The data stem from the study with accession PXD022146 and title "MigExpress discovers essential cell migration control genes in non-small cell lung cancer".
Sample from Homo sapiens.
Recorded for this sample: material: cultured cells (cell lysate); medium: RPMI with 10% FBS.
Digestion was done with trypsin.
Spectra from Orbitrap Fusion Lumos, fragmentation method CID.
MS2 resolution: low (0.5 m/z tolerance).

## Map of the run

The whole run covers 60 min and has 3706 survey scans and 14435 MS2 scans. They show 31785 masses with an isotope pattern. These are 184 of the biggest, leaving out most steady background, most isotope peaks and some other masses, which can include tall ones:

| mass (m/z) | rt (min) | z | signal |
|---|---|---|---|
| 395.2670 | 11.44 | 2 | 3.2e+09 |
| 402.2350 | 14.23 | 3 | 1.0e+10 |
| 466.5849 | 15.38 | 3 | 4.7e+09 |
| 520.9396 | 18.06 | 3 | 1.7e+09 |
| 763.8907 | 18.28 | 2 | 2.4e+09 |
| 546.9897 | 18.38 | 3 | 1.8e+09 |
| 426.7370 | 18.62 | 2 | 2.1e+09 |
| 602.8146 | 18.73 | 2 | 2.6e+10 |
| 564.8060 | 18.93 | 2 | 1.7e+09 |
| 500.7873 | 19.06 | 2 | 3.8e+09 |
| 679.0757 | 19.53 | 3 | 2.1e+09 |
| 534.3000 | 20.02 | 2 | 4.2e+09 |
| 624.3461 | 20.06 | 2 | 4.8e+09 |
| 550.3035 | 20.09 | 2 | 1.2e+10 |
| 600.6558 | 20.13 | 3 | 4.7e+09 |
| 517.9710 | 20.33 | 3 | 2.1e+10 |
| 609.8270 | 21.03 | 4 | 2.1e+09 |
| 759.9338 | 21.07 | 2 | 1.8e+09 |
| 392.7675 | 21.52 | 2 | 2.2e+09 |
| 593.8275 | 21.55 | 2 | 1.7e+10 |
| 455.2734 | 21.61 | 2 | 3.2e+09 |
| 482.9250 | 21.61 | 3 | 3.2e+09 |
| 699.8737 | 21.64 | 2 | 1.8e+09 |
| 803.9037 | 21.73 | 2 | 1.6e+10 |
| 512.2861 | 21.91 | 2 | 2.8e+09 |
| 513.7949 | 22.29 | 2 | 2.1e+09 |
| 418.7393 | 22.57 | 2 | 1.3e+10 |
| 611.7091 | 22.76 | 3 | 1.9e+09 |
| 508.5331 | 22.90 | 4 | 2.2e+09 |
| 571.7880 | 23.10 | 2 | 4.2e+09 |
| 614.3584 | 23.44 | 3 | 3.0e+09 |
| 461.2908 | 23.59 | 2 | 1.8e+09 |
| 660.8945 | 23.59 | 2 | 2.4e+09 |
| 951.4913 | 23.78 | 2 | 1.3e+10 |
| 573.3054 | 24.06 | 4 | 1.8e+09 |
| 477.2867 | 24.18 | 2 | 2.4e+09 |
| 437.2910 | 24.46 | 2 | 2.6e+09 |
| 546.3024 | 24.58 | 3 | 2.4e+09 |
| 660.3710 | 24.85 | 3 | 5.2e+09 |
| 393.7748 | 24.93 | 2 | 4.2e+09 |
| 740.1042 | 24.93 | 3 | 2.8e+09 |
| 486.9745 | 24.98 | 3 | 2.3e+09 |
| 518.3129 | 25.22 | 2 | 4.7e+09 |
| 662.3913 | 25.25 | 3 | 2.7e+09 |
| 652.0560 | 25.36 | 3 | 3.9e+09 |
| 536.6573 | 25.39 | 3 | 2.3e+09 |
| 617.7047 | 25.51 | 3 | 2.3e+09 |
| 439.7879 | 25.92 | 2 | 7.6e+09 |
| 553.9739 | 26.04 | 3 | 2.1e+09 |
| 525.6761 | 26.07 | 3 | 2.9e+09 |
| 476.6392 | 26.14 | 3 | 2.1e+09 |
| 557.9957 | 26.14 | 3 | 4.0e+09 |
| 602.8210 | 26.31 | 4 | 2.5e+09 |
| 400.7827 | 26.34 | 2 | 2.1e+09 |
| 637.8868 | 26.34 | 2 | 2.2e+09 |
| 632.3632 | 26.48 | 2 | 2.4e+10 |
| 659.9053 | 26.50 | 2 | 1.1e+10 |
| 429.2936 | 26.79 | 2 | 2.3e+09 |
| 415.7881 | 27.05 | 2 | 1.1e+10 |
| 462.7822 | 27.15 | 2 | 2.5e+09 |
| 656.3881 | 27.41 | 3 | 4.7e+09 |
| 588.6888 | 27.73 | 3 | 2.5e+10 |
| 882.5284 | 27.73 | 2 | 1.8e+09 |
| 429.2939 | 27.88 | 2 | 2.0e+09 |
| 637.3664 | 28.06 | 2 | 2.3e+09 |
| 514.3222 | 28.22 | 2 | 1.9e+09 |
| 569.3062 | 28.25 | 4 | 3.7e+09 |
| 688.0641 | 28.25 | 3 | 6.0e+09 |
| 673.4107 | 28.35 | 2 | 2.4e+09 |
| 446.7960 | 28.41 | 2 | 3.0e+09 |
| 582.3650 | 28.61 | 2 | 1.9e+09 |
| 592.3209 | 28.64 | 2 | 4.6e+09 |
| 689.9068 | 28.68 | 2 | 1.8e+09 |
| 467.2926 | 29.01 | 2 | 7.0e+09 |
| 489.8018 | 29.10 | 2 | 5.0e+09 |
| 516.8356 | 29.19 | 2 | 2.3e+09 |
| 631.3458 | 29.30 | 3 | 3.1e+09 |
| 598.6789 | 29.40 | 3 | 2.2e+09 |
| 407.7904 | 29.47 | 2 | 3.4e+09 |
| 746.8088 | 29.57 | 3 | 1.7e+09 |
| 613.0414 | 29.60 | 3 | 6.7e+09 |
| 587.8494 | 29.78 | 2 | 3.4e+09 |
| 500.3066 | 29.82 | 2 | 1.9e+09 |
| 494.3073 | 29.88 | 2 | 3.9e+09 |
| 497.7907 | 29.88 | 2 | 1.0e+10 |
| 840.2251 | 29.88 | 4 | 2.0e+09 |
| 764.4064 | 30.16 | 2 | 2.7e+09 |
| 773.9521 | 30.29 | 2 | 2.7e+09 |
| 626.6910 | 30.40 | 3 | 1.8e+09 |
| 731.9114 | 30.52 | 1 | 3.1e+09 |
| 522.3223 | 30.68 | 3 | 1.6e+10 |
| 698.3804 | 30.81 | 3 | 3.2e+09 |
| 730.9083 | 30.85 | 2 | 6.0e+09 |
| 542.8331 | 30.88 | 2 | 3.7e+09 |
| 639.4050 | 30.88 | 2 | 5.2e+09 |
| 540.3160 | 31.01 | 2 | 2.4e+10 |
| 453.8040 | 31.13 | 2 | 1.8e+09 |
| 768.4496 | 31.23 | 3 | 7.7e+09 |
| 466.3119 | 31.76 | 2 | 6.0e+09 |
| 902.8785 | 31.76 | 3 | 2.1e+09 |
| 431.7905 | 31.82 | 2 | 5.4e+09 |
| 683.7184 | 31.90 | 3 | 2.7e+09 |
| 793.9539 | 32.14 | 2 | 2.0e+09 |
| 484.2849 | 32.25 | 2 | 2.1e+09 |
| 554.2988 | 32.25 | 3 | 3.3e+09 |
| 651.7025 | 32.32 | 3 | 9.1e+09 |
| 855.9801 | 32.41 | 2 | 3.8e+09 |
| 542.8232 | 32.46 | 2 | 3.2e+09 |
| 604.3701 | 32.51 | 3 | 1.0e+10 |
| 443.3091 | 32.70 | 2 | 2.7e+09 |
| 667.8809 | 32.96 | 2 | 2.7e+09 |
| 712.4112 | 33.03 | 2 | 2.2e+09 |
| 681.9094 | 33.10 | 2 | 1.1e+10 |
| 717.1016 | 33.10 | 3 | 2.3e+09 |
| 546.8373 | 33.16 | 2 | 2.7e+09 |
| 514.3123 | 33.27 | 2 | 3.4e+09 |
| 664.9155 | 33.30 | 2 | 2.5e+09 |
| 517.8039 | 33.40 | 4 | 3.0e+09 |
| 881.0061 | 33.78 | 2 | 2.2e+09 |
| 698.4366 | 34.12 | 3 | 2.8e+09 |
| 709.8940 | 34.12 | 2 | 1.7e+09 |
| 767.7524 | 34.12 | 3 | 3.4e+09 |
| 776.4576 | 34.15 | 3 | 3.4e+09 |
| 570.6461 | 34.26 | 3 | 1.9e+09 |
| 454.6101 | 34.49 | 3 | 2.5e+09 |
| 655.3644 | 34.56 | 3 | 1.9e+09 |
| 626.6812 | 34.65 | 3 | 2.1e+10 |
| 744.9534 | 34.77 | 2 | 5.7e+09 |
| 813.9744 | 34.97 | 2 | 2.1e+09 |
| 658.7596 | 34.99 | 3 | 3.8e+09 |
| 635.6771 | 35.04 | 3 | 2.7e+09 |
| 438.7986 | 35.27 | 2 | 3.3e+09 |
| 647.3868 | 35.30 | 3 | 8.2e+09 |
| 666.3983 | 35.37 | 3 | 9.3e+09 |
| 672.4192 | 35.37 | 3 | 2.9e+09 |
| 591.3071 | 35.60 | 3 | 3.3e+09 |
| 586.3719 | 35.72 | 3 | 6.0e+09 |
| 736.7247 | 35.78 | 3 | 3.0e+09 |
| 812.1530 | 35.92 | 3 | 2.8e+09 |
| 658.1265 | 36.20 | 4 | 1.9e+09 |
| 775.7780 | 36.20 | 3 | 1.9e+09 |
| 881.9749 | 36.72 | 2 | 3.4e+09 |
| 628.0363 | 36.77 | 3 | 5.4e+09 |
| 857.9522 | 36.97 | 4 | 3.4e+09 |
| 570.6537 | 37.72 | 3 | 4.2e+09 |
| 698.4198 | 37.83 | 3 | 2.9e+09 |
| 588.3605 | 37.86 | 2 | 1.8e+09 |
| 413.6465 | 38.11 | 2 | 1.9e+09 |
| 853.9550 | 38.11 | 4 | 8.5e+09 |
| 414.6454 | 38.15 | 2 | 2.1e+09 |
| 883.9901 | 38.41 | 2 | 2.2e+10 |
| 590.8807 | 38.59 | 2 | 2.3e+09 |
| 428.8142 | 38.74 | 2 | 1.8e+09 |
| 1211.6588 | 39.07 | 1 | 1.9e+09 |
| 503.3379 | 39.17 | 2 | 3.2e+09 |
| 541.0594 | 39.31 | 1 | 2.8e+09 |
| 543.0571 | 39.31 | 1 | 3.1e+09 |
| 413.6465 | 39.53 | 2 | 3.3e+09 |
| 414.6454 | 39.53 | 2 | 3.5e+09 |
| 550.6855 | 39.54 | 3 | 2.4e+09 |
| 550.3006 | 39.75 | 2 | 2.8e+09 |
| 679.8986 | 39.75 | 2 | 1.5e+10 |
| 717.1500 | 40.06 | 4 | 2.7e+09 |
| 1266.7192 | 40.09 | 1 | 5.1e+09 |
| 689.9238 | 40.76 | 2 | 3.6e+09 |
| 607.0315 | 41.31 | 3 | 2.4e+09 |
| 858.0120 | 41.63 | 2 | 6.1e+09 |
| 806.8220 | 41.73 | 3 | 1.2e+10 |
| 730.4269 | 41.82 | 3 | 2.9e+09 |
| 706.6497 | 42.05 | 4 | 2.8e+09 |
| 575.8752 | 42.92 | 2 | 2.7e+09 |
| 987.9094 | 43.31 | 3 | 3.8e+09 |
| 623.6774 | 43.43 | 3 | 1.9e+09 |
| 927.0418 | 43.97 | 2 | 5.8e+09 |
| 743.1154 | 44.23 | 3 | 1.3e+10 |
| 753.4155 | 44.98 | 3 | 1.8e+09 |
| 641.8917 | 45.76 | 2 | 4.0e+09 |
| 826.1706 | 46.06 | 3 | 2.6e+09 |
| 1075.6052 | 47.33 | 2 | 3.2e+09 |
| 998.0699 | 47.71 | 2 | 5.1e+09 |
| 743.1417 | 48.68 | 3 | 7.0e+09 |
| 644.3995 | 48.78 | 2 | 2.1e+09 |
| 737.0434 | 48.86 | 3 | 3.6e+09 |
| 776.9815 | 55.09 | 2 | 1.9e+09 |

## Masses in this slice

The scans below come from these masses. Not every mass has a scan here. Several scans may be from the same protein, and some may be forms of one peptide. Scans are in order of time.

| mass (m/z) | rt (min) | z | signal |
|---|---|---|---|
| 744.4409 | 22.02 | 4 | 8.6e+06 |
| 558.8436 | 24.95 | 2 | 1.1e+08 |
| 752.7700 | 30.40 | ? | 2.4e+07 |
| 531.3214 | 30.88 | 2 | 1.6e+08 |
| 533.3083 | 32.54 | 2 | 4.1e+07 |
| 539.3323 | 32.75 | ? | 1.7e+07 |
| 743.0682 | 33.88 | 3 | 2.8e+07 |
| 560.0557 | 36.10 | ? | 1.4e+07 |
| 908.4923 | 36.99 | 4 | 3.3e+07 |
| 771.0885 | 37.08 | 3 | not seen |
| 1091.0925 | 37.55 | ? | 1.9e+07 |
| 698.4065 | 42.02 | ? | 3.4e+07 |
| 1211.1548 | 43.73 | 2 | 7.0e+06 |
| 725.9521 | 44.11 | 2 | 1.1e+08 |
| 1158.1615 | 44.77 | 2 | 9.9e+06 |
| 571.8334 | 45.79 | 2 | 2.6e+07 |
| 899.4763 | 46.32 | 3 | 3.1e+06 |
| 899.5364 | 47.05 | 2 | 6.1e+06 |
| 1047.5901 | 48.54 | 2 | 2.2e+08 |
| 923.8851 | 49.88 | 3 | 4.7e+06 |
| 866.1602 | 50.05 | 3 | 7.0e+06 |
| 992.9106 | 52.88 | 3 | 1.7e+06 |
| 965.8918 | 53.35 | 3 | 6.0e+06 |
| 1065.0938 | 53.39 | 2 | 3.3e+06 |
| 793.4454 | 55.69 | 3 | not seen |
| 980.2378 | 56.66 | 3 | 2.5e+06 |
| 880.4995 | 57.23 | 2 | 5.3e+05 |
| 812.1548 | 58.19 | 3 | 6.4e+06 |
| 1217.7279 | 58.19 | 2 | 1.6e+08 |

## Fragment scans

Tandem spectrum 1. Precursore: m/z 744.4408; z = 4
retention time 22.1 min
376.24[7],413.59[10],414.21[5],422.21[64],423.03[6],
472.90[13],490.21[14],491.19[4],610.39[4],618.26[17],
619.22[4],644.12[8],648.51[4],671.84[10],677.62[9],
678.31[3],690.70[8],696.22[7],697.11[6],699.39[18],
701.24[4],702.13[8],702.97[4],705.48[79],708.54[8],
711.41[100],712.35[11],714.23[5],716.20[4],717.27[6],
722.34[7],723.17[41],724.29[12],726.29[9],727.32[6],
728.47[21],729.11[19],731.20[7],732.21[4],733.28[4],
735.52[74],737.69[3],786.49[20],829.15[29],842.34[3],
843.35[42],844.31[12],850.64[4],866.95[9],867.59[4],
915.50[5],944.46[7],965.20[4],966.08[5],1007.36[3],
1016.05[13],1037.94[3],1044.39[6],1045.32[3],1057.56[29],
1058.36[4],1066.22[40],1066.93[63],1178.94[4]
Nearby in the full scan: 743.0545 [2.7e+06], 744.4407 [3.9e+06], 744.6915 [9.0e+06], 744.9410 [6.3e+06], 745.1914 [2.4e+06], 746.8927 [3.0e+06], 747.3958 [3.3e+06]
Ions assigned: 376.24 y1 +K(+229.16); 490.21 y2 +N; 618.26 y3 +Q; 843.35 y5 +PQ; 422.21 y5++; 944.46 y6 +T; 472.90 y6++; 723.17 y11++; 850.64 b9++; 644.12 b11+++ +ET; 1016.05 b12++ +T; 1066.93 b13++ +T; 711.41 b13+++; 786.49 b15+++ +PQ; 1057.56 b13-H2O++; 491.19 y2 M+1; 619.22 y3 M+1; 844.31 y5 M+1
Peptide: (+229.16)-LK(+229.16)EK(+229.16)DEVAVETTTPQQNK(+229.16)
P(correct): 99%
Also possible: none
Source protein: CBP80/20-dependent translation initiation factor (CTIF, O43310)

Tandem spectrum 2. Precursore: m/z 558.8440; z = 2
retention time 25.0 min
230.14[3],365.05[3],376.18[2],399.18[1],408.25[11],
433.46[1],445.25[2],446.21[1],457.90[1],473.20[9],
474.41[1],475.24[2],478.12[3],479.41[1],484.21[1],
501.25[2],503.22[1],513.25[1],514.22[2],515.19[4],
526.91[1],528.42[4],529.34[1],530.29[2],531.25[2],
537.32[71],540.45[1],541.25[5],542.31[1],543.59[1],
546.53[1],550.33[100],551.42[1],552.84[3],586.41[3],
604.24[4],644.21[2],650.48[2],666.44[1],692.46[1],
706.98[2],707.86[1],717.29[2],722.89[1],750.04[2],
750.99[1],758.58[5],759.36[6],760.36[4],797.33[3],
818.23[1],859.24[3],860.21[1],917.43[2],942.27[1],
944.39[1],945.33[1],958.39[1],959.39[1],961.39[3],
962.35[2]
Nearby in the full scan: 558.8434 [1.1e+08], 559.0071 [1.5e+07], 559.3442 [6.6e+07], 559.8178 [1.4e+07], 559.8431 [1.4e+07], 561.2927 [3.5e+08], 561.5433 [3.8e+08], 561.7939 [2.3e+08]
Ions assigned: none made
Peptide: no confident match

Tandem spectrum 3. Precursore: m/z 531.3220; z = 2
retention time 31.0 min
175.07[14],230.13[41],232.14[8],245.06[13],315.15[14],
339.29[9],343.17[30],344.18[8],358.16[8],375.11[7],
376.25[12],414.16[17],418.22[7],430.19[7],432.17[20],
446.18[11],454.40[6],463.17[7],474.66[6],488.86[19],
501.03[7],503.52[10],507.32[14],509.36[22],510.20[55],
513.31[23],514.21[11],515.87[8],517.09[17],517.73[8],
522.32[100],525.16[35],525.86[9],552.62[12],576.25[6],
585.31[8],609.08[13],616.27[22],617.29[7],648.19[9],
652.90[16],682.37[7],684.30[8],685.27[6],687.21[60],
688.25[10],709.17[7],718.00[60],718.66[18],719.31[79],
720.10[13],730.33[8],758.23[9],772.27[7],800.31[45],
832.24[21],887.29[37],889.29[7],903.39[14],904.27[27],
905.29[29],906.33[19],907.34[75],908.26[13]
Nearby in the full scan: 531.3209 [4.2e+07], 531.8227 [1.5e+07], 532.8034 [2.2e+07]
Ions assigned: 175.07 y1 +R; 375.11 y3 +SI; 446.18 y4 +A; 648.19 y6 +AM; 719.31 y7 +A; 343.17 b1 +(+229.16)-L; 414.16 b2 +A; 616.27 b4 +AM; 687.21 b5 +A; 887.29 b7 +SI; 358.16 y3-NH3; 315.15 a1; 522.32 precursor-H2O++; 617.29 b4 M+1; 688.25 b5 M+1
Peptide: (+229.16)-LAAMASIR
P(correct): 90%
Also possible: none
Source protein: Large ribosomal subunit protein uL13m (MRPL13, Q9BYD1)

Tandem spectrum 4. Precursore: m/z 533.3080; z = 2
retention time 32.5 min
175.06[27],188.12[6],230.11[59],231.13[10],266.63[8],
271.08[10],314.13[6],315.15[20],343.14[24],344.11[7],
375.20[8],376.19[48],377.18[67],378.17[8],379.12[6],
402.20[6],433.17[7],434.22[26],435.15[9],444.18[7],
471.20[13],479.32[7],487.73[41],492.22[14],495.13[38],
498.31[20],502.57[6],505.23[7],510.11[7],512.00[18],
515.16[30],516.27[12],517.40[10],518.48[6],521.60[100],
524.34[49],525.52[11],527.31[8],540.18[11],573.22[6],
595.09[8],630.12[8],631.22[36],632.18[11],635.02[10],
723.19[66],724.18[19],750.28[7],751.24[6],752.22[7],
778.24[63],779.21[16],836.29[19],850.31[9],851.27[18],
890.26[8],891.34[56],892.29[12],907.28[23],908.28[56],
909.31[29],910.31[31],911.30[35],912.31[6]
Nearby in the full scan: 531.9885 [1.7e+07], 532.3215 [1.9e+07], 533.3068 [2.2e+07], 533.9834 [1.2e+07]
Ions assigned: 175.06 y1 +R; 435.15 y3 +FL; 595.09 y4 +C(+57.02); 723.19 y6 +GA; 343.14 b1 +(+229.16)-I; 471.20 b3 +GA; 631.22 b4 +C(+57.02); 778.24 b5 +F; 891.34 b6 +L; 271.08 y2-NH3; 315.15 a1; 750.28 a5; 524.34 precursor-H2O++; 632.18 b4 M+1; 724.18 y6 M+1; 779.21 b5 M+1; 892.29 b6 M+1
Peptide: (+229.16)-IGAC(+57.02)FLR
P(correct): 95%
Also possible: none
Source protein: Rho guanine nucleotide exchange factor 40 (ARHGEF40, Q8TER5)

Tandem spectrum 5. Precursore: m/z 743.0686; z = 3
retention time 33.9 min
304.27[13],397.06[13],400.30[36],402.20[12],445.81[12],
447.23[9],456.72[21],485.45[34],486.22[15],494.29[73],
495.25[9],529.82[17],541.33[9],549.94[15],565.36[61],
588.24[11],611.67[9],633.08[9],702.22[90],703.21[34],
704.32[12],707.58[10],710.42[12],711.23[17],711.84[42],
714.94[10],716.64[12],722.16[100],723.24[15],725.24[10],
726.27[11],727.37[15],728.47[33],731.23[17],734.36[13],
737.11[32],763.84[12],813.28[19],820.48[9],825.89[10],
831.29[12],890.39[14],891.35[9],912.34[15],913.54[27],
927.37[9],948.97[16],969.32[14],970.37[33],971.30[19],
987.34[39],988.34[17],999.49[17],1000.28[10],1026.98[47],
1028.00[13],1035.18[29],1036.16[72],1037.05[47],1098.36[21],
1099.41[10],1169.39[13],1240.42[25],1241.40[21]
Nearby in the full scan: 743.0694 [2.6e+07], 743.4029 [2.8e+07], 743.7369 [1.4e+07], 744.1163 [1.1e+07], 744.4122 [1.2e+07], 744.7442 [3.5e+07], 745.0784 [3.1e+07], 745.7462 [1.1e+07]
Ions assigned: 304.27 y4++; 397.06 y6++ +GE; 890.39 y7 +P; 445.81 y7++; 987.34 y8 +P; 529.82 y9++ +A; 565.36 y10++ +A; 714.94 y13++ +LGE; 820.48 y15++ +NP; 913.54 y16++ +W; 402.20 b2 +(+229.16)-TA; 588.24 b3 +W; 702.22 b4 +N; 400.30 b5++ +P; 912.34 b6 +L; 969.32 b7 +G; 1098.36 b8 +E; 1169.39 b9 +A; 1240.42 b10 +A; 1026.98 b17++; 611.67 b10-H2O++; 494.29 y3 or y8++; 948.97 y17++ or b16++; 737.11 precursor-H2O+++; 703.21 b4 M+1; 891.35 y7 M+1; 988.34 y8 M+1; 1099.41 b8 M+1; 1241.40 b10 M+1
Peptide: (+229.16)-TAWNPLGEAAPPGELYRR
P(correct): 99%
Also possible: none
Source protein: HIRA-interacting protein 3 (HIRIP3, Q9BW71)

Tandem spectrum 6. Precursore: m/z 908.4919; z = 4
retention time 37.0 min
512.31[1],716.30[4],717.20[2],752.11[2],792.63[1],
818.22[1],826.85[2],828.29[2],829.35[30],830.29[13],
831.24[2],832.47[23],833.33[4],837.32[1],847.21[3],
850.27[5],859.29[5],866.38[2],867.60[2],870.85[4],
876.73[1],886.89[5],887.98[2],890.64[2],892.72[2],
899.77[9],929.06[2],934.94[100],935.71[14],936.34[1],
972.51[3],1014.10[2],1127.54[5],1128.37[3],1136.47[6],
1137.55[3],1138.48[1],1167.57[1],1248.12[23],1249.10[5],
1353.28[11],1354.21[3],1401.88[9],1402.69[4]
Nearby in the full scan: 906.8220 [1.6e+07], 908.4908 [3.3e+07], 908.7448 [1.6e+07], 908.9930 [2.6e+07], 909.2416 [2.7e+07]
Ions assigned: 1127.54 y18++; 752.11 y18+++; 1248.12 y21++ +PGS; 832.47 y21+++; 1353.28 y23++ +PL; 1401.88 y24++ +P; 934.94 y24+++; 972.51 y25+++ +L; 716.30 b5; 829.35 b6 +L; 1136.47 b9 +PPL; 717.20 b5 M+1; 830.29 b6 M+1; 1137.55 b9 M+1
Peptide: (+229.16)-ISQSALPPLPGSPAIQINGEWETHK(+229.16)DSSGR
P(correct): 60%
Also possible: none
Source protein: Rho GTPase-activating protein 12 (ARHGAP12, Q8IWW6), if the peptide is right

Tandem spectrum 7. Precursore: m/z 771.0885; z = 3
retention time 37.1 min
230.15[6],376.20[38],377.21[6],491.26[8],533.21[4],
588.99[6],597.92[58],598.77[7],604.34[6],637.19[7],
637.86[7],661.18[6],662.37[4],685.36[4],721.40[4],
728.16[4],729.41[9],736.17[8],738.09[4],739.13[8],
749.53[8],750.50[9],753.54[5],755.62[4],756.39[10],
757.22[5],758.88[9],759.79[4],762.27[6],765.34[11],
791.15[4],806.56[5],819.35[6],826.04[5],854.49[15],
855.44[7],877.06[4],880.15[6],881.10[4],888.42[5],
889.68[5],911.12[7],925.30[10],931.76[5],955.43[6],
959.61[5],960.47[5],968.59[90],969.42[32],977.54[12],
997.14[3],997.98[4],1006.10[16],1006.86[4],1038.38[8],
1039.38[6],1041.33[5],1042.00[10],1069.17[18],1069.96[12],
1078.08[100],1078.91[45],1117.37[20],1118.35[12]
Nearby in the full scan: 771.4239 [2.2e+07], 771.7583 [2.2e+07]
Ions assigned: 376.20 y1 +K(+229.16); 491.26 y2 +D; 604.34 y3 +L; 925.30 y6 +ASY; 1038.38 y7 +L; 597.92 y8++ +R; 826.04 y12++; 955.43 y14++ +MQ; 1006.10 y15++ +T; 533.21 b3 +(+229.16)-ATM; 661.18 b4 +Q; 888.42 b6 +NL; 1117.37 b8 +ND; 729.41 b11++ +RLA; 968.59 b15++; 854.49 y5 or b13++; 765.34 precursor-H2O+++; 377.21 y1 M+1; 1039.38 y7 M+1; 1118.35 b8 M+1
Peptide: (+229.16)-ATMQNLNDRLASYLDK(+229.16)
P(correct): 99%
Also possible: none
Source protein: Keratin, type I cytoskeletal 17 (KRT17, Q04695) (or a close relative), a common contaminant

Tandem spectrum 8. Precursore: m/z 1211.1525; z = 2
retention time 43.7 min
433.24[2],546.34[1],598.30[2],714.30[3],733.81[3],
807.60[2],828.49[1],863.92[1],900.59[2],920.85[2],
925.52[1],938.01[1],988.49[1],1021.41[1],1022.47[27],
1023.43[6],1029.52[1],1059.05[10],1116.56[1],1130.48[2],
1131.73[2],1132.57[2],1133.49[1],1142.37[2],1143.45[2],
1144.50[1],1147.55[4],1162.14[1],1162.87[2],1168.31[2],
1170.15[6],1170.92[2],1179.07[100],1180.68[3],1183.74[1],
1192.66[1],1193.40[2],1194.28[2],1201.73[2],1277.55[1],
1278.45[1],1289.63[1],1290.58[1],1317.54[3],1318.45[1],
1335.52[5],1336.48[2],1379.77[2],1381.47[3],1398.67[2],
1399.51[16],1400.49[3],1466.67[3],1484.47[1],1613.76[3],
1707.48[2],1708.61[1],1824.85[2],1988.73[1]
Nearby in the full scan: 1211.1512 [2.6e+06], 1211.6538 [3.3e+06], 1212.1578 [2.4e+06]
Ions assigned: 714.30 y5; 1022.47 y8 +PPN; 1466.67 y10 +SK(+229.16); 733.81 y10++; 1613.76 y11 +F; 920.85 y13++ +NL; 1059.05 y15++ +FE; 1399.51 b9; 1381.47 b9-H2O; 1023.43 y8 M+1; 1400.49 b9 M+1
Peptide: (+42.01)-M(+15.99)DFENLFSK(+229.16)PPNPALGK(+229.16)
P(correct): 99%
Also possible: none
Source protein: Zinc finger CCCH domain-containing protein 8 (ZC3H8, Q8N5P1)

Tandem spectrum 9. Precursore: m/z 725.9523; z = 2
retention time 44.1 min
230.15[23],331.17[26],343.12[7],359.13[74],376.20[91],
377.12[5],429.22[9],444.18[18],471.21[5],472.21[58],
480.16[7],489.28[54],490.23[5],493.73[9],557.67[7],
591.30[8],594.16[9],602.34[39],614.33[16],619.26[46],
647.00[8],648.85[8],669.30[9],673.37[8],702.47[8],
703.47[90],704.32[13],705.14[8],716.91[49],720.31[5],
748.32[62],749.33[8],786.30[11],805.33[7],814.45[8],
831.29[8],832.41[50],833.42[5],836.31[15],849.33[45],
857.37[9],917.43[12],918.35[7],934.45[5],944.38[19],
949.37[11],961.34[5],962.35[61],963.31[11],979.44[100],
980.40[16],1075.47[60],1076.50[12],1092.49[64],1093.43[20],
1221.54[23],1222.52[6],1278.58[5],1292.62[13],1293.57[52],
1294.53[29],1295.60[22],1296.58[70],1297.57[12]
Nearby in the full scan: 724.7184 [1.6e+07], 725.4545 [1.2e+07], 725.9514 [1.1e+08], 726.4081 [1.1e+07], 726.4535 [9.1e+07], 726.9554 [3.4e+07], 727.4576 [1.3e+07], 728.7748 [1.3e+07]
Ions assigned: 376.20 y1 +K(+229.16); 489.28 y2 +I; 602.34 y3 +L; 703.47 y4 +T; 832.41 y5 +E; 979.44 y6 +F; 1092.49 y7 +I; 359.13 b1 +(+229.16)-E; 472.21 b2 +I; 619.26 b3 +F; 748.32 b4 +E; 849.33 b5 +T; 962.35 b6 +L; 1075.47 b7 +I; 471.21 y2-H2O; 343.12 y4-H2O++; 814.45 y5-H2O; 831.29 b5-H2O; 944.38 b6-H2O; 331.17 a1; 444.18 a2; 591.30 a3; 720.31 a4; 934.45 a6; 716.91 precursor-H2O++; 377.12 y1 M+1; 704.32 y4 M+1; 749.33 b4 M+1; 833.42 y5 M+1; 963.31 b6 M+1; 980.40 y6 M+1; 1076.50 b7 M+1; 1093.43 y7 M+1
Peptide: (+229.16)-EIFETLIK(+229.16)
P(correct): 99%
Also possible: none
Source protein: Glutamine--fructose-6-phosphate aminotransferase [isomerizing] 2 (GFPT2, O94808)

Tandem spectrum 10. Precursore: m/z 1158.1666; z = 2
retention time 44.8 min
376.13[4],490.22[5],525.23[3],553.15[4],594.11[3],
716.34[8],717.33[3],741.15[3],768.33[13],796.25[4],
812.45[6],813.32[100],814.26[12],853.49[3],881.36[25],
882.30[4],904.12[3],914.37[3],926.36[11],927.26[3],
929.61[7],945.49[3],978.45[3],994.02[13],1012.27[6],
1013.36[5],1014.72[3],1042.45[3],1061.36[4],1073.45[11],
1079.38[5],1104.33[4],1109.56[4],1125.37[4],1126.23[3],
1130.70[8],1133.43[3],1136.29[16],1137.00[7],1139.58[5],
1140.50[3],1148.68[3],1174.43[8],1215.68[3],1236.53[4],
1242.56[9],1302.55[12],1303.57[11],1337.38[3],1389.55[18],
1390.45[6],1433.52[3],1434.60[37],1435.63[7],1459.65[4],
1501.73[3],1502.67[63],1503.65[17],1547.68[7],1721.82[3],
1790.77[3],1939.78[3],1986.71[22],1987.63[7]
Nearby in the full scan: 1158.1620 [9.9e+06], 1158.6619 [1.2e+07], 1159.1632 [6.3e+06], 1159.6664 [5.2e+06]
Ions assigned: 376.13 y1 +K(+229.16); 490.22 y2 +N; 716.34 y4 +PE; 813.32 y5 +P; 926.36 y6 +L; 1073.45 y7 +F; 1236.53 y8 +Y; 1434.60 y10 +PT; 1547.68 y11 +L; 1790.77 y14 +GGE; 945.49 y15++ +V; 994.02 y16++ +P; 525.23 b3 +(+229.16)-VPV; 768.33 b6 +GGE; 881.36 b7 +L; 978.45 b8 +P; 1079.38 b9 +T; 1242.56 b10 +Y; 1389.55 b11 +F; 1502.67 b12 +L; 1939.78 b16; 796.25 y5-NH3; 853.49 a7; 717.33 y4 M+1; 814.26 y5 M+1; 882.30 b7 M+1; 927.26 y6 M+1; 1390.45 b11 M+1; 1435.63 y10 M+1; 1503.65 b12 M+1
Peptide: (+229.16)-VPVGGELPTYFLPPENK(+229.16)
P(correct): 90%
Also possible: none
Source protein: Tetratricopeptide repeat protein 17 (TTC17, Q96AE7)

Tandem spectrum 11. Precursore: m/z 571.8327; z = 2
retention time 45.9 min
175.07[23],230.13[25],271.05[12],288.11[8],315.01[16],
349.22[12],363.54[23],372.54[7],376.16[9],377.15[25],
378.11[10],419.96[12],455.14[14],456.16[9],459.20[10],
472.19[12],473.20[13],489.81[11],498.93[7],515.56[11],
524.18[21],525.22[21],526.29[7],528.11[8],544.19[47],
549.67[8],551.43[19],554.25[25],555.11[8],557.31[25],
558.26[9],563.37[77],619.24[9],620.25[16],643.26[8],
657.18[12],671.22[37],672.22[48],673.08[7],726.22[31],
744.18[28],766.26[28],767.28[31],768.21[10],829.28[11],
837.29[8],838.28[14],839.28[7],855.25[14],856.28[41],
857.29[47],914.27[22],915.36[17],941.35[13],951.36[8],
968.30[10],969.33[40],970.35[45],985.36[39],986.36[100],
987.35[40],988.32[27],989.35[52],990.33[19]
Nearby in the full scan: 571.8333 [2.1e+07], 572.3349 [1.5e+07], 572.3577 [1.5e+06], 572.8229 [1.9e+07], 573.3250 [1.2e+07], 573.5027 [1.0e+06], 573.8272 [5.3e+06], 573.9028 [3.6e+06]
Ions assigned: 175.07 y1 +R; 288.11 y2 +L; 472.19 y4 +PS; 619.24 y5 +F; 766.26 y6 +F; 377.15 b1 +(+229.16)-F; 524.18 b2 +F; 671.22 b3 +F; 855.25 b5 +PS; 968.30 b6 +L; 271.05 y2-NH3; 455.14 y4-NH3; 837.29 b5-H2O; 349.22 a1; 643.26 a3
Peptide: (+229.16)-FFFPSLR
P(correct): 99%
Also possible: none
Source protein: Melanoma-associated antigen 1 (MAGEA1, P43355)

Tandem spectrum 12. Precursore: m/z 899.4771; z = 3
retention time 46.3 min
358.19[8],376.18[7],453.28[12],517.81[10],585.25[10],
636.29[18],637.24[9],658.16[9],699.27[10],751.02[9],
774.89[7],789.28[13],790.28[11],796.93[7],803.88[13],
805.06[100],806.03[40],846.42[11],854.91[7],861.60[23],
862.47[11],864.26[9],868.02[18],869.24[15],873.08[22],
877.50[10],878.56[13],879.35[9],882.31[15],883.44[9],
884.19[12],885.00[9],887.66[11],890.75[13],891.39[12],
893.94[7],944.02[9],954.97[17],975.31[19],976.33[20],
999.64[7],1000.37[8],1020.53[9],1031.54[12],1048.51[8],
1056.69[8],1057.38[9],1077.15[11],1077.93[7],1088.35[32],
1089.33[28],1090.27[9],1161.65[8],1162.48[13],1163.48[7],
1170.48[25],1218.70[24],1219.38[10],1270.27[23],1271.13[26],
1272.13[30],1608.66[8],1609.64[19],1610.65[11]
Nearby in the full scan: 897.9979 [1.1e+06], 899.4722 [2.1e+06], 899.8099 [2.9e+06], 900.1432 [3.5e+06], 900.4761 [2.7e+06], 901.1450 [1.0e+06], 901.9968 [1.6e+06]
Ions assigned: 376.18 y1 +K(+229.16); 636.29 y3 +PY; 453.28 y5++ +IR; 517.81 y6++ +E; 1608.66 y12; 805.06 y12++; 861.60 y13++ +I; 954.97 y14++ +W; 1020.53 y15++ +M; 1077.15 y16++ +N; 1170.48 y17++ +W; 658.16 b3 +(+229.16)-QWN; 789.28 b4 +M; 975.31 b5 +W; 1088.35 b6 +I; 944.02 b14-H2O++; 637.24 y3 M+1
Peptide: (+229.16)-QWNMWIPGFGSEEIRPYK(+229.16)
P(correct): 99%
Also possible: none
Source protein: Transcription initiation factor TFIID subunit 12 (TAF12, Q16514)

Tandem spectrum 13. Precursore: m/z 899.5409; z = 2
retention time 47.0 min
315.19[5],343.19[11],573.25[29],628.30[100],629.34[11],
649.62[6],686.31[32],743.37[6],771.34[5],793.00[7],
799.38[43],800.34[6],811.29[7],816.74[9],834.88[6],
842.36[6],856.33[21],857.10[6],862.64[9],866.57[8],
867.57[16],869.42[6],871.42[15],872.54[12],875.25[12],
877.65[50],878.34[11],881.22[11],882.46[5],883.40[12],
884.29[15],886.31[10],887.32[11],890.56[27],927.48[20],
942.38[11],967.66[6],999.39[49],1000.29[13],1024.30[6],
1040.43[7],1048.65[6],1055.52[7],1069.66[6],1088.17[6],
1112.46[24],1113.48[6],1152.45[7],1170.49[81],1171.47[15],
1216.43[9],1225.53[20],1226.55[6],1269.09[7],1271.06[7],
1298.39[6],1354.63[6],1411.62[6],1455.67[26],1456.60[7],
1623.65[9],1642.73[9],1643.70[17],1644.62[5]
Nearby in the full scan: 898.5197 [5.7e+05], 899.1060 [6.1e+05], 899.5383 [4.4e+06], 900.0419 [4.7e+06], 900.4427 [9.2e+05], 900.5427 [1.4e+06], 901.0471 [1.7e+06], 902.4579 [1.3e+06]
Ions assigned: 628.30 y6; 743.37 y7 +D; 871.42 y8 +Q; 942.38 y9 +A; 999.39 y10 +G; 1112.46 y11 +L; 1225.53 y12 +L; 1354.63 y13 +E; 1455.67 y14 +T; 343.19 b1 +(+229.16)-L; 573.25 b3 +TE; 686.31 b4 +L; 799.38 b5 +L; 856.33 b6 +G; 927.48 b7 +A; 1055.52 b8 +Q; 1170.49 b9 +D; 1411.62 b12 +GAL; 1152.45 b9-H2O; 315.19 a1; 771.34 a5; 890.56 precursor-H2O++; 629.34 y6 M+1; 800.34 b5 M+1; 1000.29 y10 M+1; 1113.48 y11 M+1; 1171.47 b9 M+1; 1226.55 y12 M+1; 1456.60 y14 M+1
Peptide: (+229.16)-LTELLGAQDGALLVR
P(correct): 99%
Also possible: none
Source protein: Tumor necrosis factor receptor superfamily member 6B (TNFRSF6B, O95407)

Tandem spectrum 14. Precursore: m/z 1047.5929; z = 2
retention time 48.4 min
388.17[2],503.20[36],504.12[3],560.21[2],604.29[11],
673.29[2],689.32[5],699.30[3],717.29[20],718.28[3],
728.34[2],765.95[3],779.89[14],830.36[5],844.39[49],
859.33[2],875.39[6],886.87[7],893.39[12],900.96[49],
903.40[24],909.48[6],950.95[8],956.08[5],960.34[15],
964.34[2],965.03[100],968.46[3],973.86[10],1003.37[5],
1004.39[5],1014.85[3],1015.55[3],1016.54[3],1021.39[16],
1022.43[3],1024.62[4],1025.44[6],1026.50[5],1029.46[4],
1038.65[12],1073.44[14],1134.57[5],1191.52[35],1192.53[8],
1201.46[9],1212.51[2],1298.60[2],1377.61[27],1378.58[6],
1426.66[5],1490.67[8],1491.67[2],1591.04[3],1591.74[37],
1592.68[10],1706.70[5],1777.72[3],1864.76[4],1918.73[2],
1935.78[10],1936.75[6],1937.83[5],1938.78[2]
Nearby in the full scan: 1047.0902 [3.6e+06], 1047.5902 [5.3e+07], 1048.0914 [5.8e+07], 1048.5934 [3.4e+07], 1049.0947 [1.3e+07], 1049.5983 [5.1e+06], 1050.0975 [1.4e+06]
Ions assigned: 893.39 y5; 1021.39 y6 +Q; 1134.57 y7 +I; 1191.52 y8 +G; 1377.61 y9 +W; 1490.67 y10 +L; 1591.74 y11 +T; 1706.70 y12 +D; 1777.72 y13 +A; 388.17 b2 +(+229.16)-SA; 503.20 b3 +D; 604.29 b4 +T; 717.29 b5 +L; 903.40 b6 +W; 960.34 b7 +G; 1073.44 b8 +I; 1201.46 b9 +Q; 779.89 b10++ +K(+229.16); 844.39 b11++ +E; 900.96 b12++ +L; 965.03 b13++ +Q; 1003.37 y6-H2O; 1004.39 y6-NH3; 699.30 b5-H2O; 1038.65 precursor-H2O++; 504.12 b3 M+1; 718.28 b5 M+1; 1022.43 y6 M+1; 1192.53 y8 M+1; 1378.58 y9 M+1; 1491.67 y10 M+1; 1592.68 y11 M+1
Peptide: (+229.16)-SADTLWGIQK(+229.16)ELQF
P(correct): 99%
Also possible: none
Source protein: L-lactate dehydrogenase A chain (LDHA, P00338)

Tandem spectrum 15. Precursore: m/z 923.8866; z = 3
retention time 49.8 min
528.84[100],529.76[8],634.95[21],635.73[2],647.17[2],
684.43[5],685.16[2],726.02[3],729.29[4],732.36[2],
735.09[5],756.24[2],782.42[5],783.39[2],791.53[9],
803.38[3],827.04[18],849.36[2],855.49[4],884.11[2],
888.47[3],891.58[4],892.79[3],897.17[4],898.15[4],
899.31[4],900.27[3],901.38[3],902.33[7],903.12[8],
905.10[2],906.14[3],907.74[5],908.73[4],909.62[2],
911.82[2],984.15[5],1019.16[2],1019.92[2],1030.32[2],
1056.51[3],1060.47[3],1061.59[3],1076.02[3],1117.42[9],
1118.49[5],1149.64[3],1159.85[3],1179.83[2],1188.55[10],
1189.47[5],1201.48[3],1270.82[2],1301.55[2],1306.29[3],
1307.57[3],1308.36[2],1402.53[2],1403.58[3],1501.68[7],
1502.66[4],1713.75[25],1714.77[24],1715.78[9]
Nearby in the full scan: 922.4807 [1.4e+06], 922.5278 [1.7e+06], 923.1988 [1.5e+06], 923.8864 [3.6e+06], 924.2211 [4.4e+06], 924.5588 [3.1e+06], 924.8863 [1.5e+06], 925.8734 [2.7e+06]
Ions assigned: 732.36 y6; 803.38 y7 +A; 1060.47 y9 +QE; 1117.42 y10 +G; 1188.55 y11 +A; 1301.55 y12 +L; 1402.53 y13 +T; 1501.68 y14 +V; 1713.75 y16 +PD; 1056.51 b6; 528.84 b6++; 634.95 b8++ +PD; 684.43 b9++ +V; 791.53 b11++ +TL; 827.04 b12++ +A; 855.49 b13++ +G; 984.15 b15++ +QE; 1076.02 b17++ +AI; 1149.64 b18++ +F; 1118.49 y10 M+1; 1189.47 y11 M+1; 1502.66 y14 M+1; 1714.77 y16 M+1
Peptide: (+229.16)-ALVK(+229.16)ADPDVTLAGQEAIFILAR
P(correct): 99%
Also possible: none
Source protein: DNA polymerase epsilon subunit 4 (POLE4, Q9NR33)

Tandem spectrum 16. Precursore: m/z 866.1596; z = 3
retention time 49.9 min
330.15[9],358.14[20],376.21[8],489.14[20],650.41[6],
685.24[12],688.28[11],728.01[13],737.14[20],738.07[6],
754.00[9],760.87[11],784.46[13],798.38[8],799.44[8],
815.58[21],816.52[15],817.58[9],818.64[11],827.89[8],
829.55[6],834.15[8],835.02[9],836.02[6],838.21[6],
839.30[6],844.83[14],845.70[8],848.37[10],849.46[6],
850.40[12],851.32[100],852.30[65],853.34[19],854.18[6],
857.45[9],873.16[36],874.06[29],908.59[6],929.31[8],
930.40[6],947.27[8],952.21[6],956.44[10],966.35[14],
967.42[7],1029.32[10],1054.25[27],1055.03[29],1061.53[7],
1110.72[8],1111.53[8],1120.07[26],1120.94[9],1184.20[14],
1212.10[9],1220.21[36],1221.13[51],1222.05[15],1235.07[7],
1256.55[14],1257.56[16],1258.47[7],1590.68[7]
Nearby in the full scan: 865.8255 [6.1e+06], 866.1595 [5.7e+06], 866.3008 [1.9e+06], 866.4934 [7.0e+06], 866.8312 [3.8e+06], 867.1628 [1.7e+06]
Ions assigned: 376.21 y1 +K(+229.16); 851.32 y5; 966.35 y6 +D; 728.01 y8++ +MK(+229.16); 784.46 y9++ +I; 834.15 y10++ +V; 956.44 y12++ +IM; 1054.25 y14++ +PV; 1120.07 y15++ +M; 358.14 b1 +(+229.16)-Q; 489.14 b2 +M; 685.24 b4 +PV; 798.38 b5 +I; 929.31 b6 +M; 815.58 b10++; 873.16 b11++ +D; 330.15 a1; 1110.72 b15++ or y15-H2O++; 852.30 y5 M+1; 967.42 y6 M+1
Peptide: (+229.16)-QMPVIMVIMK(+229.16)DPC(+57.02)FAK(+229.16) as its M+1 isotope
P(correct): 99%
Also possible: none
Source protein: Glutamine--fructose-6-phosphate aminotransferase [isomerizing] 2 (GFPT2, O94808)

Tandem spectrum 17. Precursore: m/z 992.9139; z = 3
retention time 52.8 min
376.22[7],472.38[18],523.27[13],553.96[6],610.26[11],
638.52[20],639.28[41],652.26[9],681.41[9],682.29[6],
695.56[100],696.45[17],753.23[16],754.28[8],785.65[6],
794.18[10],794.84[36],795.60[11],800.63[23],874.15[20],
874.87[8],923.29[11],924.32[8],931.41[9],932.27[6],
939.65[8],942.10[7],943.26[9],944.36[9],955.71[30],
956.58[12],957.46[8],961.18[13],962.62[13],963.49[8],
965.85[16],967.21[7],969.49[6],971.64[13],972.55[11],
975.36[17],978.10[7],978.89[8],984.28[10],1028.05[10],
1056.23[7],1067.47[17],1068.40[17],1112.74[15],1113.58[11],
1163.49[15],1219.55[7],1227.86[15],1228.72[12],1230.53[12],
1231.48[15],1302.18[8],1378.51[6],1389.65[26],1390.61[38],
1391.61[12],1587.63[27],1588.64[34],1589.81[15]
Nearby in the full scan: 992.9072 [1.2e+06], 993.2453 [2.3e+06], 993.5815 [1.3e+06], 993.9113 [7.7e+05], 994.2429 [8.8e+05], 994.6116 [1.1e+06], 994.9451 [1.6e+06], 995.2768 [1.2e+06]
Ions assigned: 376.22 y1 +K(+229.16); 523.27 y2 +F; 652.26 y3 +E; 753.23 y4 +T; 923.29 y6 +GL; 1067.47 y8 +GS; 1230.53 y9 +Y; 1587.63 y12 +PLF; 794.84 y12++; 472.38 b4++; 553.96 b5++ +Y; 1219.55 b6 +L; 610.26 b6++; 639.28 b7++ +G; 1389.65 b8 +I; 695.56 b8++; 800.63 b10++ +PL; 874.15 b11++ +F; 955.71 b12++ +Y; 984.28 b13++ +G; 1056.23 b15++ +SG; 1112.74 b16++ +L; 1163.49 b17++ +T; 1227.86 b18++ +E; 975.36 b13-NH3++ or b13-H2O++; 754.28 y4 M+1
Peptide: (+229.16)-K(+229.16)QLDYLGIPLFYGSGLTEFK(+229.16)
P(correct): 99%
Also possible: none
Source protein: Serine/threonine-protein kinase VRK2 (VRK2, Q86Y07)

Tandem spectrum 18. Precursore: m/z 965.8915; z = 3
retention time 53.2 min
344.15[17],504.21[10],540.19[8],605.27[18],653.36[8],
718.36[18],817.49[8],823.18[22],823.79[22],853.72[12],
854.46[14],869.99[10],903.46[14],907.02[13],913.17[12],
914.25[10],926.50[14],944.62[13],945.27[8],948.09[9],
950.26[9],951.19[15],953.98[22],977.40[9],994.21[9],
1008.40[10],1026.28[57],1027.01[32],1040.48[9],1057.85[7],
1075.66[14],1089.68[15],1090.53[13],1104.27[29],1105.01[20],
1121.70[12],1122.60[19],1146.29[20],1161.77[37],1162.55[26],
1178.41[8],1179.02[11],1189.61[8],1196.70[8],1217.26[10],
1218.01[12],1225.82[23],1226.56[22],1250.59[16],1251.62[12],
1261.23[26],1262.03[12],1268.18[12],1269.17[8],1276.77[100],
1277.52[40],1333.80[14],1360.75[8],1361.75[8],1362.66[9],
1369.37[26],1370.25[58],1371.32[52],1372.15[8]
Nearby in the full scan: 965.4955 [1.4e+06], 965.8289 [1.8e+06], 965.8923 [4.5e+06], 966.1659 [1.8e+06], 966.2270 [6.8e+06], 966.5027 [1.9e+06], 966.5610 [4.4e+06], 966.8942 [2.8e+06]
Ions assigned: 504.21 y2 +QK(+229.16); 605.27 y3 +T; 718.36 y4 +L; 817.49 y5 +V; 977.40 y6 +C(+57.02); 1189.61 y8 +VL; 823.79 y12++; 944.62 y14++ +LE; 994.21 y15++ +V; 1057.85 y16++ +Q; 1179.02 y18++ +LQ; 1276.77 y20++ +PV; 344.15 b1 +(+229.16)-N; 540.19 b3 +PV; 653.36 b4 +L; 1008.40 b7 +QQV; 1121.70 b8 +L; 1250.59 b9 +E; 903.46 b14++; 1040.48 b16++ +LC(+57.02); 1089.68 b17++ +V; 1146.29 b18++ +L; 1196.70 b19++ +T; 951.19 b15-H2O++; 1251.62 b9 M+1
Peptide: (+229.16)-NPVLQQVLEGRNEVLC(+57.02)VLTQK(+229.16)
P(correct): 99%
Also possible: none
Source protein: Gasdermin-E (GSDME, O60443)

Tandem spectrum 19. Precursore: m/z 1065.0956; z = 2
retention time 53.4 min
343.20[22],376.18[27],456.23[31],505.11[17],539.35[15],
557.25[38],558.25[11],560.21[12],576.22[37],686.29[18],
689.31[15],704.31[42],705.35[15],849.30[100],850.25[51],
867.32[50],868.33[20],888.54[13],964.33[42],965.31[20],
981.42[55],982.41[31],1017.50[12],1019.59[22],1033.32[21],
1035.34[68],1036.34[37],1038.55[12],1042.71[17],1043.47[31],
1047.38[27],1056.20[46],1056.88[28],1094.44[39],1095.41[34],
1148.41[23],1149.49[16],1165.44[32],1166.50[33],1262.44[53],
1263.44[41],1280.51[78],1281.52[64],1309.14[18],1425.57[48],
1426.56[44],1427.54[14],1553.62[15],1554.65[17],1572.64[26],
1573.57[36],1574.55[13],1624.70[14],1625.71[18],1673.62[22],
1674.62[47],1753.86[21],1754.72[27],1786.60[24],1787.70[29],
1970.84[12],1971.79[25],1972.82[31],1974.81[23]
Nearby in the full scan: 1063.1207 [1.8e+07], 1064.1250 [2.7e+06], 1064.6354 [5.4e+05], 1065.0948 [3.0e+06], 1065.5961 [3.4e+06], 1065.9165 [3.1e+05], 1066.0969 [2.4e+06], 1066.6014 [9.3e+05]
Ions assigned: 376.18 y1 +K(+229.16); 505.11 y2 +E; 576.22 y3 +A; 689.31 y4 +I; 849.30 y5 +C(+57.02); 964.33 y6 +D; 1035.34 y7 +A; 1148.41 y8 +L; 1262.44 y9 +N; 1425.57 y10 +Y; 1572.64 y11 +F; 1673.62 y12 +T; 343.20 b1 +(+229.16)-L; 456.23 b2 +L; 557.25 b3 +T; 704.31 b4 +F; 867.32 b5 +Y; 981.42 b6 +N; 1094.44 b7 +L; 1165.44 b8 +A; 1280.51 b9 +D; 1553.62 b11 +C(+57.02)I; 1624.70 b12 +A; 1753.86 b13 +E; 1554.65 y11-H2O; 539.35 b3-H2O; 686.29 b4-H2O; 1056.20 precursor-H2O++; 1056.88 precursor-NH3++; 558.25 b3 M+1; 705.35 b4 M+1; 850.25 y5 M+1; 868.33 b5 M+1; 965.31 y6 M+1; 982.41 b6 M+1; 1036.34 y7 M+1; 1149.49 y8 M+1; 1263.44 y9 M+1; 1281.52 b9 M+1; 1426.56 y10 M+1; 1754.72 b13 M+1
Peptide: (+229.16)-LLTFYNLADC(+57.02)IAEK(+229.16)
P(correct): 99%
Also possible: none
Source protein: HEAT repeat-containing protein 1 (HEATR1, Q9H583)

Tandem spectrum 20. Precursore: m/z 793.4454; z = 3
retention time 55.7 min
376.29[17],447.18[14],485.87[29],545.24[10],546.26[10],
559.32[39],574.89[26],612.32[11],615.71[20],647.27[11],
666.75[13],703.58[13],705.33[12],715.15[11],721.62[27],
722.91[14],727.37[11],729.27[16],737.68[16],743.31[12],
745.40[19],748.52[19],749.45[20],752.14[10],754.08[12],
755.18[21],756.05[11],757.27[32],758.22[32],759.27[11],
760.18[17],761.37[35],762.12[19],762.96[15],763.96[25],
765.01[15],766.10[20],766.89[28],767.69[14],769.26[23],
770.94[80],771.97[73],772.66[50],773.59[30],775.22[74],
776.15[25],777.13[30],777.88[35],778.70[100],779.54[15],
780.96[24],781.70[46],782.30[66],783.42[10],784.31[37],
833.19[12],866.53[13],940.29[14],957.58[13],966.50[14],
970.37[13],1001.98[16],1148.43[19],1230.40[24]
Ions assigned: 376.29 y1 +K(+229.16); 447.18 y2 +A; 647.27 y4 +TV; 775.22 y5 +Q; 574.89 y8++ +PM(+31.99)L; 705.33 y10++ +FL; 970.37 b6; 485.87 b6++; 615.71 b8++ +FL; 866.53 b12++; 966.50 b14++ +TV; 1001.98 b15++ +A; 559.32 b7++ or y12+++; 776.15 y5 M+1
Peptide: (+229.16)-VLDFEHFLPM(+31.99)LQTVAK(+229.16)
P(correct): 90%
Also possible: none
Source protein: Myosin light polypeptide 6 (MYL6, P60660)

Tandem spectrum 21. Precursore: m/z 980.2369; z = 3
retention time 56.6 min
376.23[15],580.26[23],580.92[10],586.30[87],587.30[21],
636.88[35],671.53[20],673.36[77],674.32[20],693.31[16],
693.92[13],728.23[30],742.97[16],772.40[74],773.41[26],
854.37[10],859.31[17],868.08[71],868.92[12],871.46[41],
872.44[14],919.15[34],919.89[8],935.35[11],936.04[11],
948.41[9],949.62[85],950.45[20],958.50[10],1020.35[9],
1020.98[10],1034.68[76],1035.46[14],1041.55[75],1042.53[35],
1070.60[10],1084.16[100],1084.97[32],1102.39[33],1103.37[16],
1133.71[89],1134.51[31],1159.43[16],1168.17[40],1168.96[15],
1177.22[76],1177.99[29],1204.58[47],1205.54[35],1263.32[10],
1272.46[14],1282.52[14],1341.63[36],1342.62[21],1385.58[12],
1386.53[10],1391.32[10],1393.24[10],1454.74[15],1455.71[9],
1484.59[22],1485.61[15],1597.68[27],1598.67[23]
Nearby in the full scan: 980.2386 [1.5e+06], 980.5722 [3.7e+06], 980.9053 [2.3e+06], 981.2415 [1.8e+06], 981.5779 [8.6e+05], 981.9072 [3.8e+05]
Ions assigned: 376.23 y1 +K(+229.16); 586.30 y3 +PL; 673.36 y4 +S; 772.40 y5 +V; 871.46 y6 +V; 1041.55 y8 +GL; 1204.58 y9 +Y; 1341.63 y10 +H; 671.53 y10++; 1454.74 y11 +L; 919.15 y15++; 1263.32 y22++; 728.23 b6; 859.31 b7 +M; 1102.39 b9 +QD; 1159.43 b10 +G; 1272.46 b11 +L; 636.88 b11++; 1385.58 b12 +L; 693.31 b12++; 1484.59 b13 +V; 742.97 b13++; 1597.68 b14 +L; 868.08 b15++ +H; 949.62 b16++ +Y; 1034.68 b18++ +GL; 1084.16 b19++ +V; 1133.71 b20++ +V; 1282.52 b23++ +SPL; 854.37 y6-NH3; 1168.17 b21-H2O++ or y20-H2O++; 1177.22 y20++ or b21++; 587.30 y3 M+1; 674.32 y4 M+1; 773.41 y5 M+1; 872.44 y6 M+1; 1042.53 y8 M+1; 1103.37 b9 M+1; 1205.54 y9 M+1; 1342.62 y10 M+1; 1386.53 b12 M+1; 1455.71 y11 M+1; 1485.61 b13 M+1; 1598.67 b14 M+1
Peptide: (+229.16)-AIGDAAMQDGLLVLHYGLVVSPLK(+229.16)
P(correct): 99%
Also possible: none
Source protein: Polycomb group RING finger protein 6 (PCGF6, Q9BYE7)

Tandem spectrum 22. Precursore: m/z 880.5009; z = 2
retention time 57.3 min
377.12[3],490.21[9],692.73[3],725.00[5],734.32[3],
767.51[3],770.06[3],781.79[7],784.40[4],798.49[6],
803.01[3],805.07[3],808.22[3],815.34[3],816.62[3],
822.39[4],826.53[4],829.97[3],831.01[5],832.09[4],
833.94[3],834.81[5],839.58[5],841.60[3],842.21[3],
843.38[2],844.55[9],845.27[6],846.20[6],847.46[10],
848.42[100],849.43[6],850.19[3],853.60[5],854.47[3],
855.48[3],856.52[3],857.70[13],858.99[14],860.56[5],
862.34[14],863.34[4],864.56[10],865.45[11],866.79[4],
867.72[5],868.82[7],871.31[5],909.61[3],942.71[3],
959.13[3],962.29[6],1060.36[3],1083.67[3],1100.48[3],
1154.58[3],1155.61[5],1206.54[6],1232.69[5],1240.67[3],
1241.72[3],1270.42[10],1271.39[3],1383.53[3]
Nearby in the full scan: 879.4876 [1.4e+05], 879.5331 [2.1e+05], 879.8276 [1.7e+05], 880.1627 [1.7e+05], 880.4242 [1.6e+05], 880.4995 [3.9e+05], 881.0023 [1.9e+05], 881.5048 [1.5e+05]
Ions assigned: 798.49 y4; 1270.42 y8; 1383.53 y9 +L; 377.12 b1 +(+229.16)-F; 490.21 b2 +L; 734.32 b4 +PF; 847.46 b5 +L; 1155.61 y7-H2O; 1271.39 y8 M+1
Peptide: (+229.16)-FLPFLDM(+15.99)FQK(+229.16)
P(correct): 90%
Also possible: none
Source protein: VPS35 endosomal protein-sorting factor-like (VPS35L, Q7Z3J2)

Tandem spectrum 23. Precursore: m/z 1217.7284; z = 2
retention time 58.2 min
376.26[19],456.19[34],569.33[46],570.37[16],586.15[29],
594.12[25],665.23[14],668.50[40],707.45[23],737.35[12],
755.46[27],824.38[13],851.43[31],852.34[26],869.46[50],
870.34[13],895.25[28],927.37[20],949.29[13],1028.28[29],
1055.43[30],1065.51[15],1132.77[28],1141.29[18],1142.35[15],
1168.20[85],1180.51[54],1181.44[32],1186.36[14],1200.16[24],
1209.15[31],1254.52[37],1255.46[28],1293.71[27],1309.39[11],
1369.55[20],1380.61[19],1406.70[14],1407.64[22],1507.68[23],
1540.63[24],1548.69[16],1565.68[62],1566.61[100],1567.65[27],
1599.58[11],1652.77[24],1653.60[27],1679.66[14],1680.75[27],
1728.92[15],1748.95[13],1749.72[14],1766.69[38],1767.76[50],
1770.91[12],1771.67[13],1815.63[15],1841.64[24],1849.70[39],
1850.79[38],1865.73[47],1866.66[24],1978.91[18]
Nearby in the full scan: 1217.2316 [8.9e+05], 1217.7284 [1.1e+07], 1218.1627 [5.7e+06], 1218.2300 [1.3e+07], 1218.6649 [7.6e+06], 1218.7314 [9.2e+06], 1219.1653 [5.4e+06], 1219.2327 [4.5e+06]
Ions assigned: 376.26 y1 +K(+229.16); 594.12 y2 +W(+31.99); 665.23 y3 +A; 927.37 y5 +YV; 1028.28 y6 +T; 1141.29 y7 +L; 1254.52 y8 +I; 1369.55 y9 +D; 1565.68 y11 +PV; 1679.66 y12 +N; 1766.69 y13 +S; 1865.73 y14 +V; 1978.91 y15 +I; 456.19 b2 +(+229.16)-LL; 569.33 b3 +I; 668.50 b4 +V; 755.46 b5 +S; 869.46 b6 +N; 1065.51 b8 +PV; 1180.51 b9 +D; 1293.71 b10 +I; 1406.70 b11 +L; 1507.68 b12 +T; 1548.69 y11-NH3; 737.35 b5-H2O; 851.43 b6-H2O; 949.29 b7-NH3; 1652.77 b13-H2O; 570.37 b3 M+1; 870.34 b6 M+1; 1142.35 y7 M+1; 1181.44 b9 M+1; 1255.46 y8 M+1; 1767.76 y13 M+1; 1866.66 y14 M+1
Peptide: (+229.16)-LLIVSNPVDILTYVAW(+31.99)K(+229.16)
P(correct): 90%
Also possible: none
Source protein: L-lactate dehydrogenase A chain (LDHA, P00338) (or a close relative)

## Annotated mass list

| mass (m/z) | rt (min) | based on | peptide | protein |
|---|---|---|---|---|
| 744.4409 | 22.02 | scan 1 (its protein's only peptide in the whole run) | (+229.16)-LK(+229.16)EK(+229.16)DEVAVETTTPQQNK(+229.16) | CTIF (rests on one peptide) |
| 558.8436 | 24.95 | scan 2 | unlabelled | - |
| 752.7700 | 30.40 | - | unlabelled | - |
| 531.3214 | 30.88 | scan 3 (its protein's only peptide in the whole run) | (+229.16)-LAAMASIR | MRPL13 (rests on one peptide) |
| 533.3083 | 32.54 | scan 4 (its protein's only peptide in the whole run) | (+229.16)-IGAC(+57.02)FLR | ARHGEF40 (rests on one peptide) |
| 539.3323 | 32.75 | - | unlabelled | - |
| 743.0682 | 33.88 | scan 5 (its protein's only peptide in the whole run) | (+229.16)-TAWNPLGEAAPPGELYRR | HIRIP3 (rests on one peptide) |
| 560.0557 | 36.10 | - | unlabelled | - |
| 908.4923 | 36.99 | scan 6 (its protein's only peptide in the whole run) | (+229.16)-ISQSALPPLPGSPAIQINGEWETHK(+229.16)DSSGR (uncertain) | ARHGAP12, if the peptide is right (rests on one peptide) |
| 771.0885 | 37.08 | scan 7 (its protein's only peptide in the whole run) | (+229.16)-ATMQNLNDRLASYLDK(+229.16) | KRT17 (or a close relative), a contaminant (rests on one peptide) |
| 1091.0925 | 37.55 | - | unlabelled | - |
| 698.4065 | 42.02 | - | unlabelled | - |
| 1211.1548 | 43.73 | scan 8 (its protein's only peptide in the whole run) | (+42.01)-M(+15.99)DFENLFSK(+229.16)PPNPALGK(+229.16) | ZC3H8 (rests on one peptide) |
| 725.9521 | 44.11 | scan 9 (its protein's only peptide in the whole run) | (+229.16)-EIFETLIK(+229.16) | GFPT2 (rests on one peptide) |
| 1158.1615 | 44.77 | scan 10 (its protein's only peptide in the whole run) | (+229.16)-VPVGGELPTYFLPPENK(+229.16) | TTC17 (rests on one peptide) |
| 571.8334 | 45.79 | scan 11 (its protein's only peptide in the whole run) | (+229.16)-FFFPSLR | MAGEA1 (rests on one peptide) |
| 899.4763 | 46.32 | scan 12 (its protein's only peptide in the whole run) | (+229.16)-QWNMWIPGFGSEEIRPYK(+229.16) | TAF12 (rests on one peptide) |
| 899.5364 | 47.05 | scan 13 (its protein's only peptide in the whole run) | (+229.16)-LTELLGAQDGALLVR | TNFRSF6B (rests on one peptide) |
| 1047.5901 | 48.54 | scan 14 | (+229.16)-SADTLWGIQK(+229.16)ELQF | LDHA |
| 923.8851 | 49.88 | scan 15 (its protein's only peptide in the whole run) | (+229.16)-ALVK(+229.16)ADPDVTLAGQEAIFILAR | POLE4 (rests on one peptide) |
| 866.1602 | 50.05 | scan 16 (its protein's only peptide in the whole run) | (+229.16)-QMPVIMVIMK(+229.16)DPC(+57.02)FAK(+229.16) as its M+1 isotope | GFPT2 (rests on one peptide) |
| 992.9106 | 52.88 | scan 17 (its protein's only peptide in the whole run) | (+229.16)-K(+229.16)QLDYLGIPLFYGSGLTEFK(+229.16) | VRK2 (rests on one peptide) |
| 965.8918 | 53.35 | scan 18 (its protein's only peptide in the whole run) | (+229.16)-NPVLQQVLEGRNEVLC(+57.02)VLTQK(+229.16) | GSDME (rests on one peptide) |
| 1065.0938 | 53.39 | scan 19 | (+229.16)-LLTFYNLADC(+57.02)IAEK(+229.16) | HEATR1 |
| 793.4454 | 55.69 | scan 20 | (+229.16)-VLDFEHFLPM(+31.99)LQTVAK(+229.16) | MYL6 |
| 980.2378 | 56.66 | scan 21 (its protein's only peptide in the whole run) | (+229.16)-AIGDAAMQDGLLVLHYGLVVSPLK(+229.16) | PCGF6 (rests on one peptide) |
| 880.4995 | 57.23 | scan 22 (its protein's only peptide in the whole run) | (+229.16)-FLPFLDM(+15.99)FQK(+229.16) | VPS35L (rests on one peptide) |
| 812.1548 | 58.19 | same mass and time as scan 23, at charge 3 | (+229.16)-LLIVSNPVDILTYVAW(+31.99)K(+229.16) | LDHA (or a close relative) |
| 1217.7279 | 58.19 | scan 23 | (+229.16)-LLIVSNPVDILTYVAW(+31.99)K(+229.16) | LDHA (or a close relative) |

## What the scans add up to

- Scans 9 and 16: 2 peptides of Glutamine--fructose-6-phosphate aminotransferase [isomerizing] 2 (GFPT2, O94808). These scans cover residues 18-25 and 587-602 of its 682 residues.
- Scans 14 and 23: 2 peptides of L-lactate dehydrogenase A chain (LDHA, P00338). These scans cover residues 133-149 and 319-332 of its 332 residues. 1 of the peptides could also come from a close relative.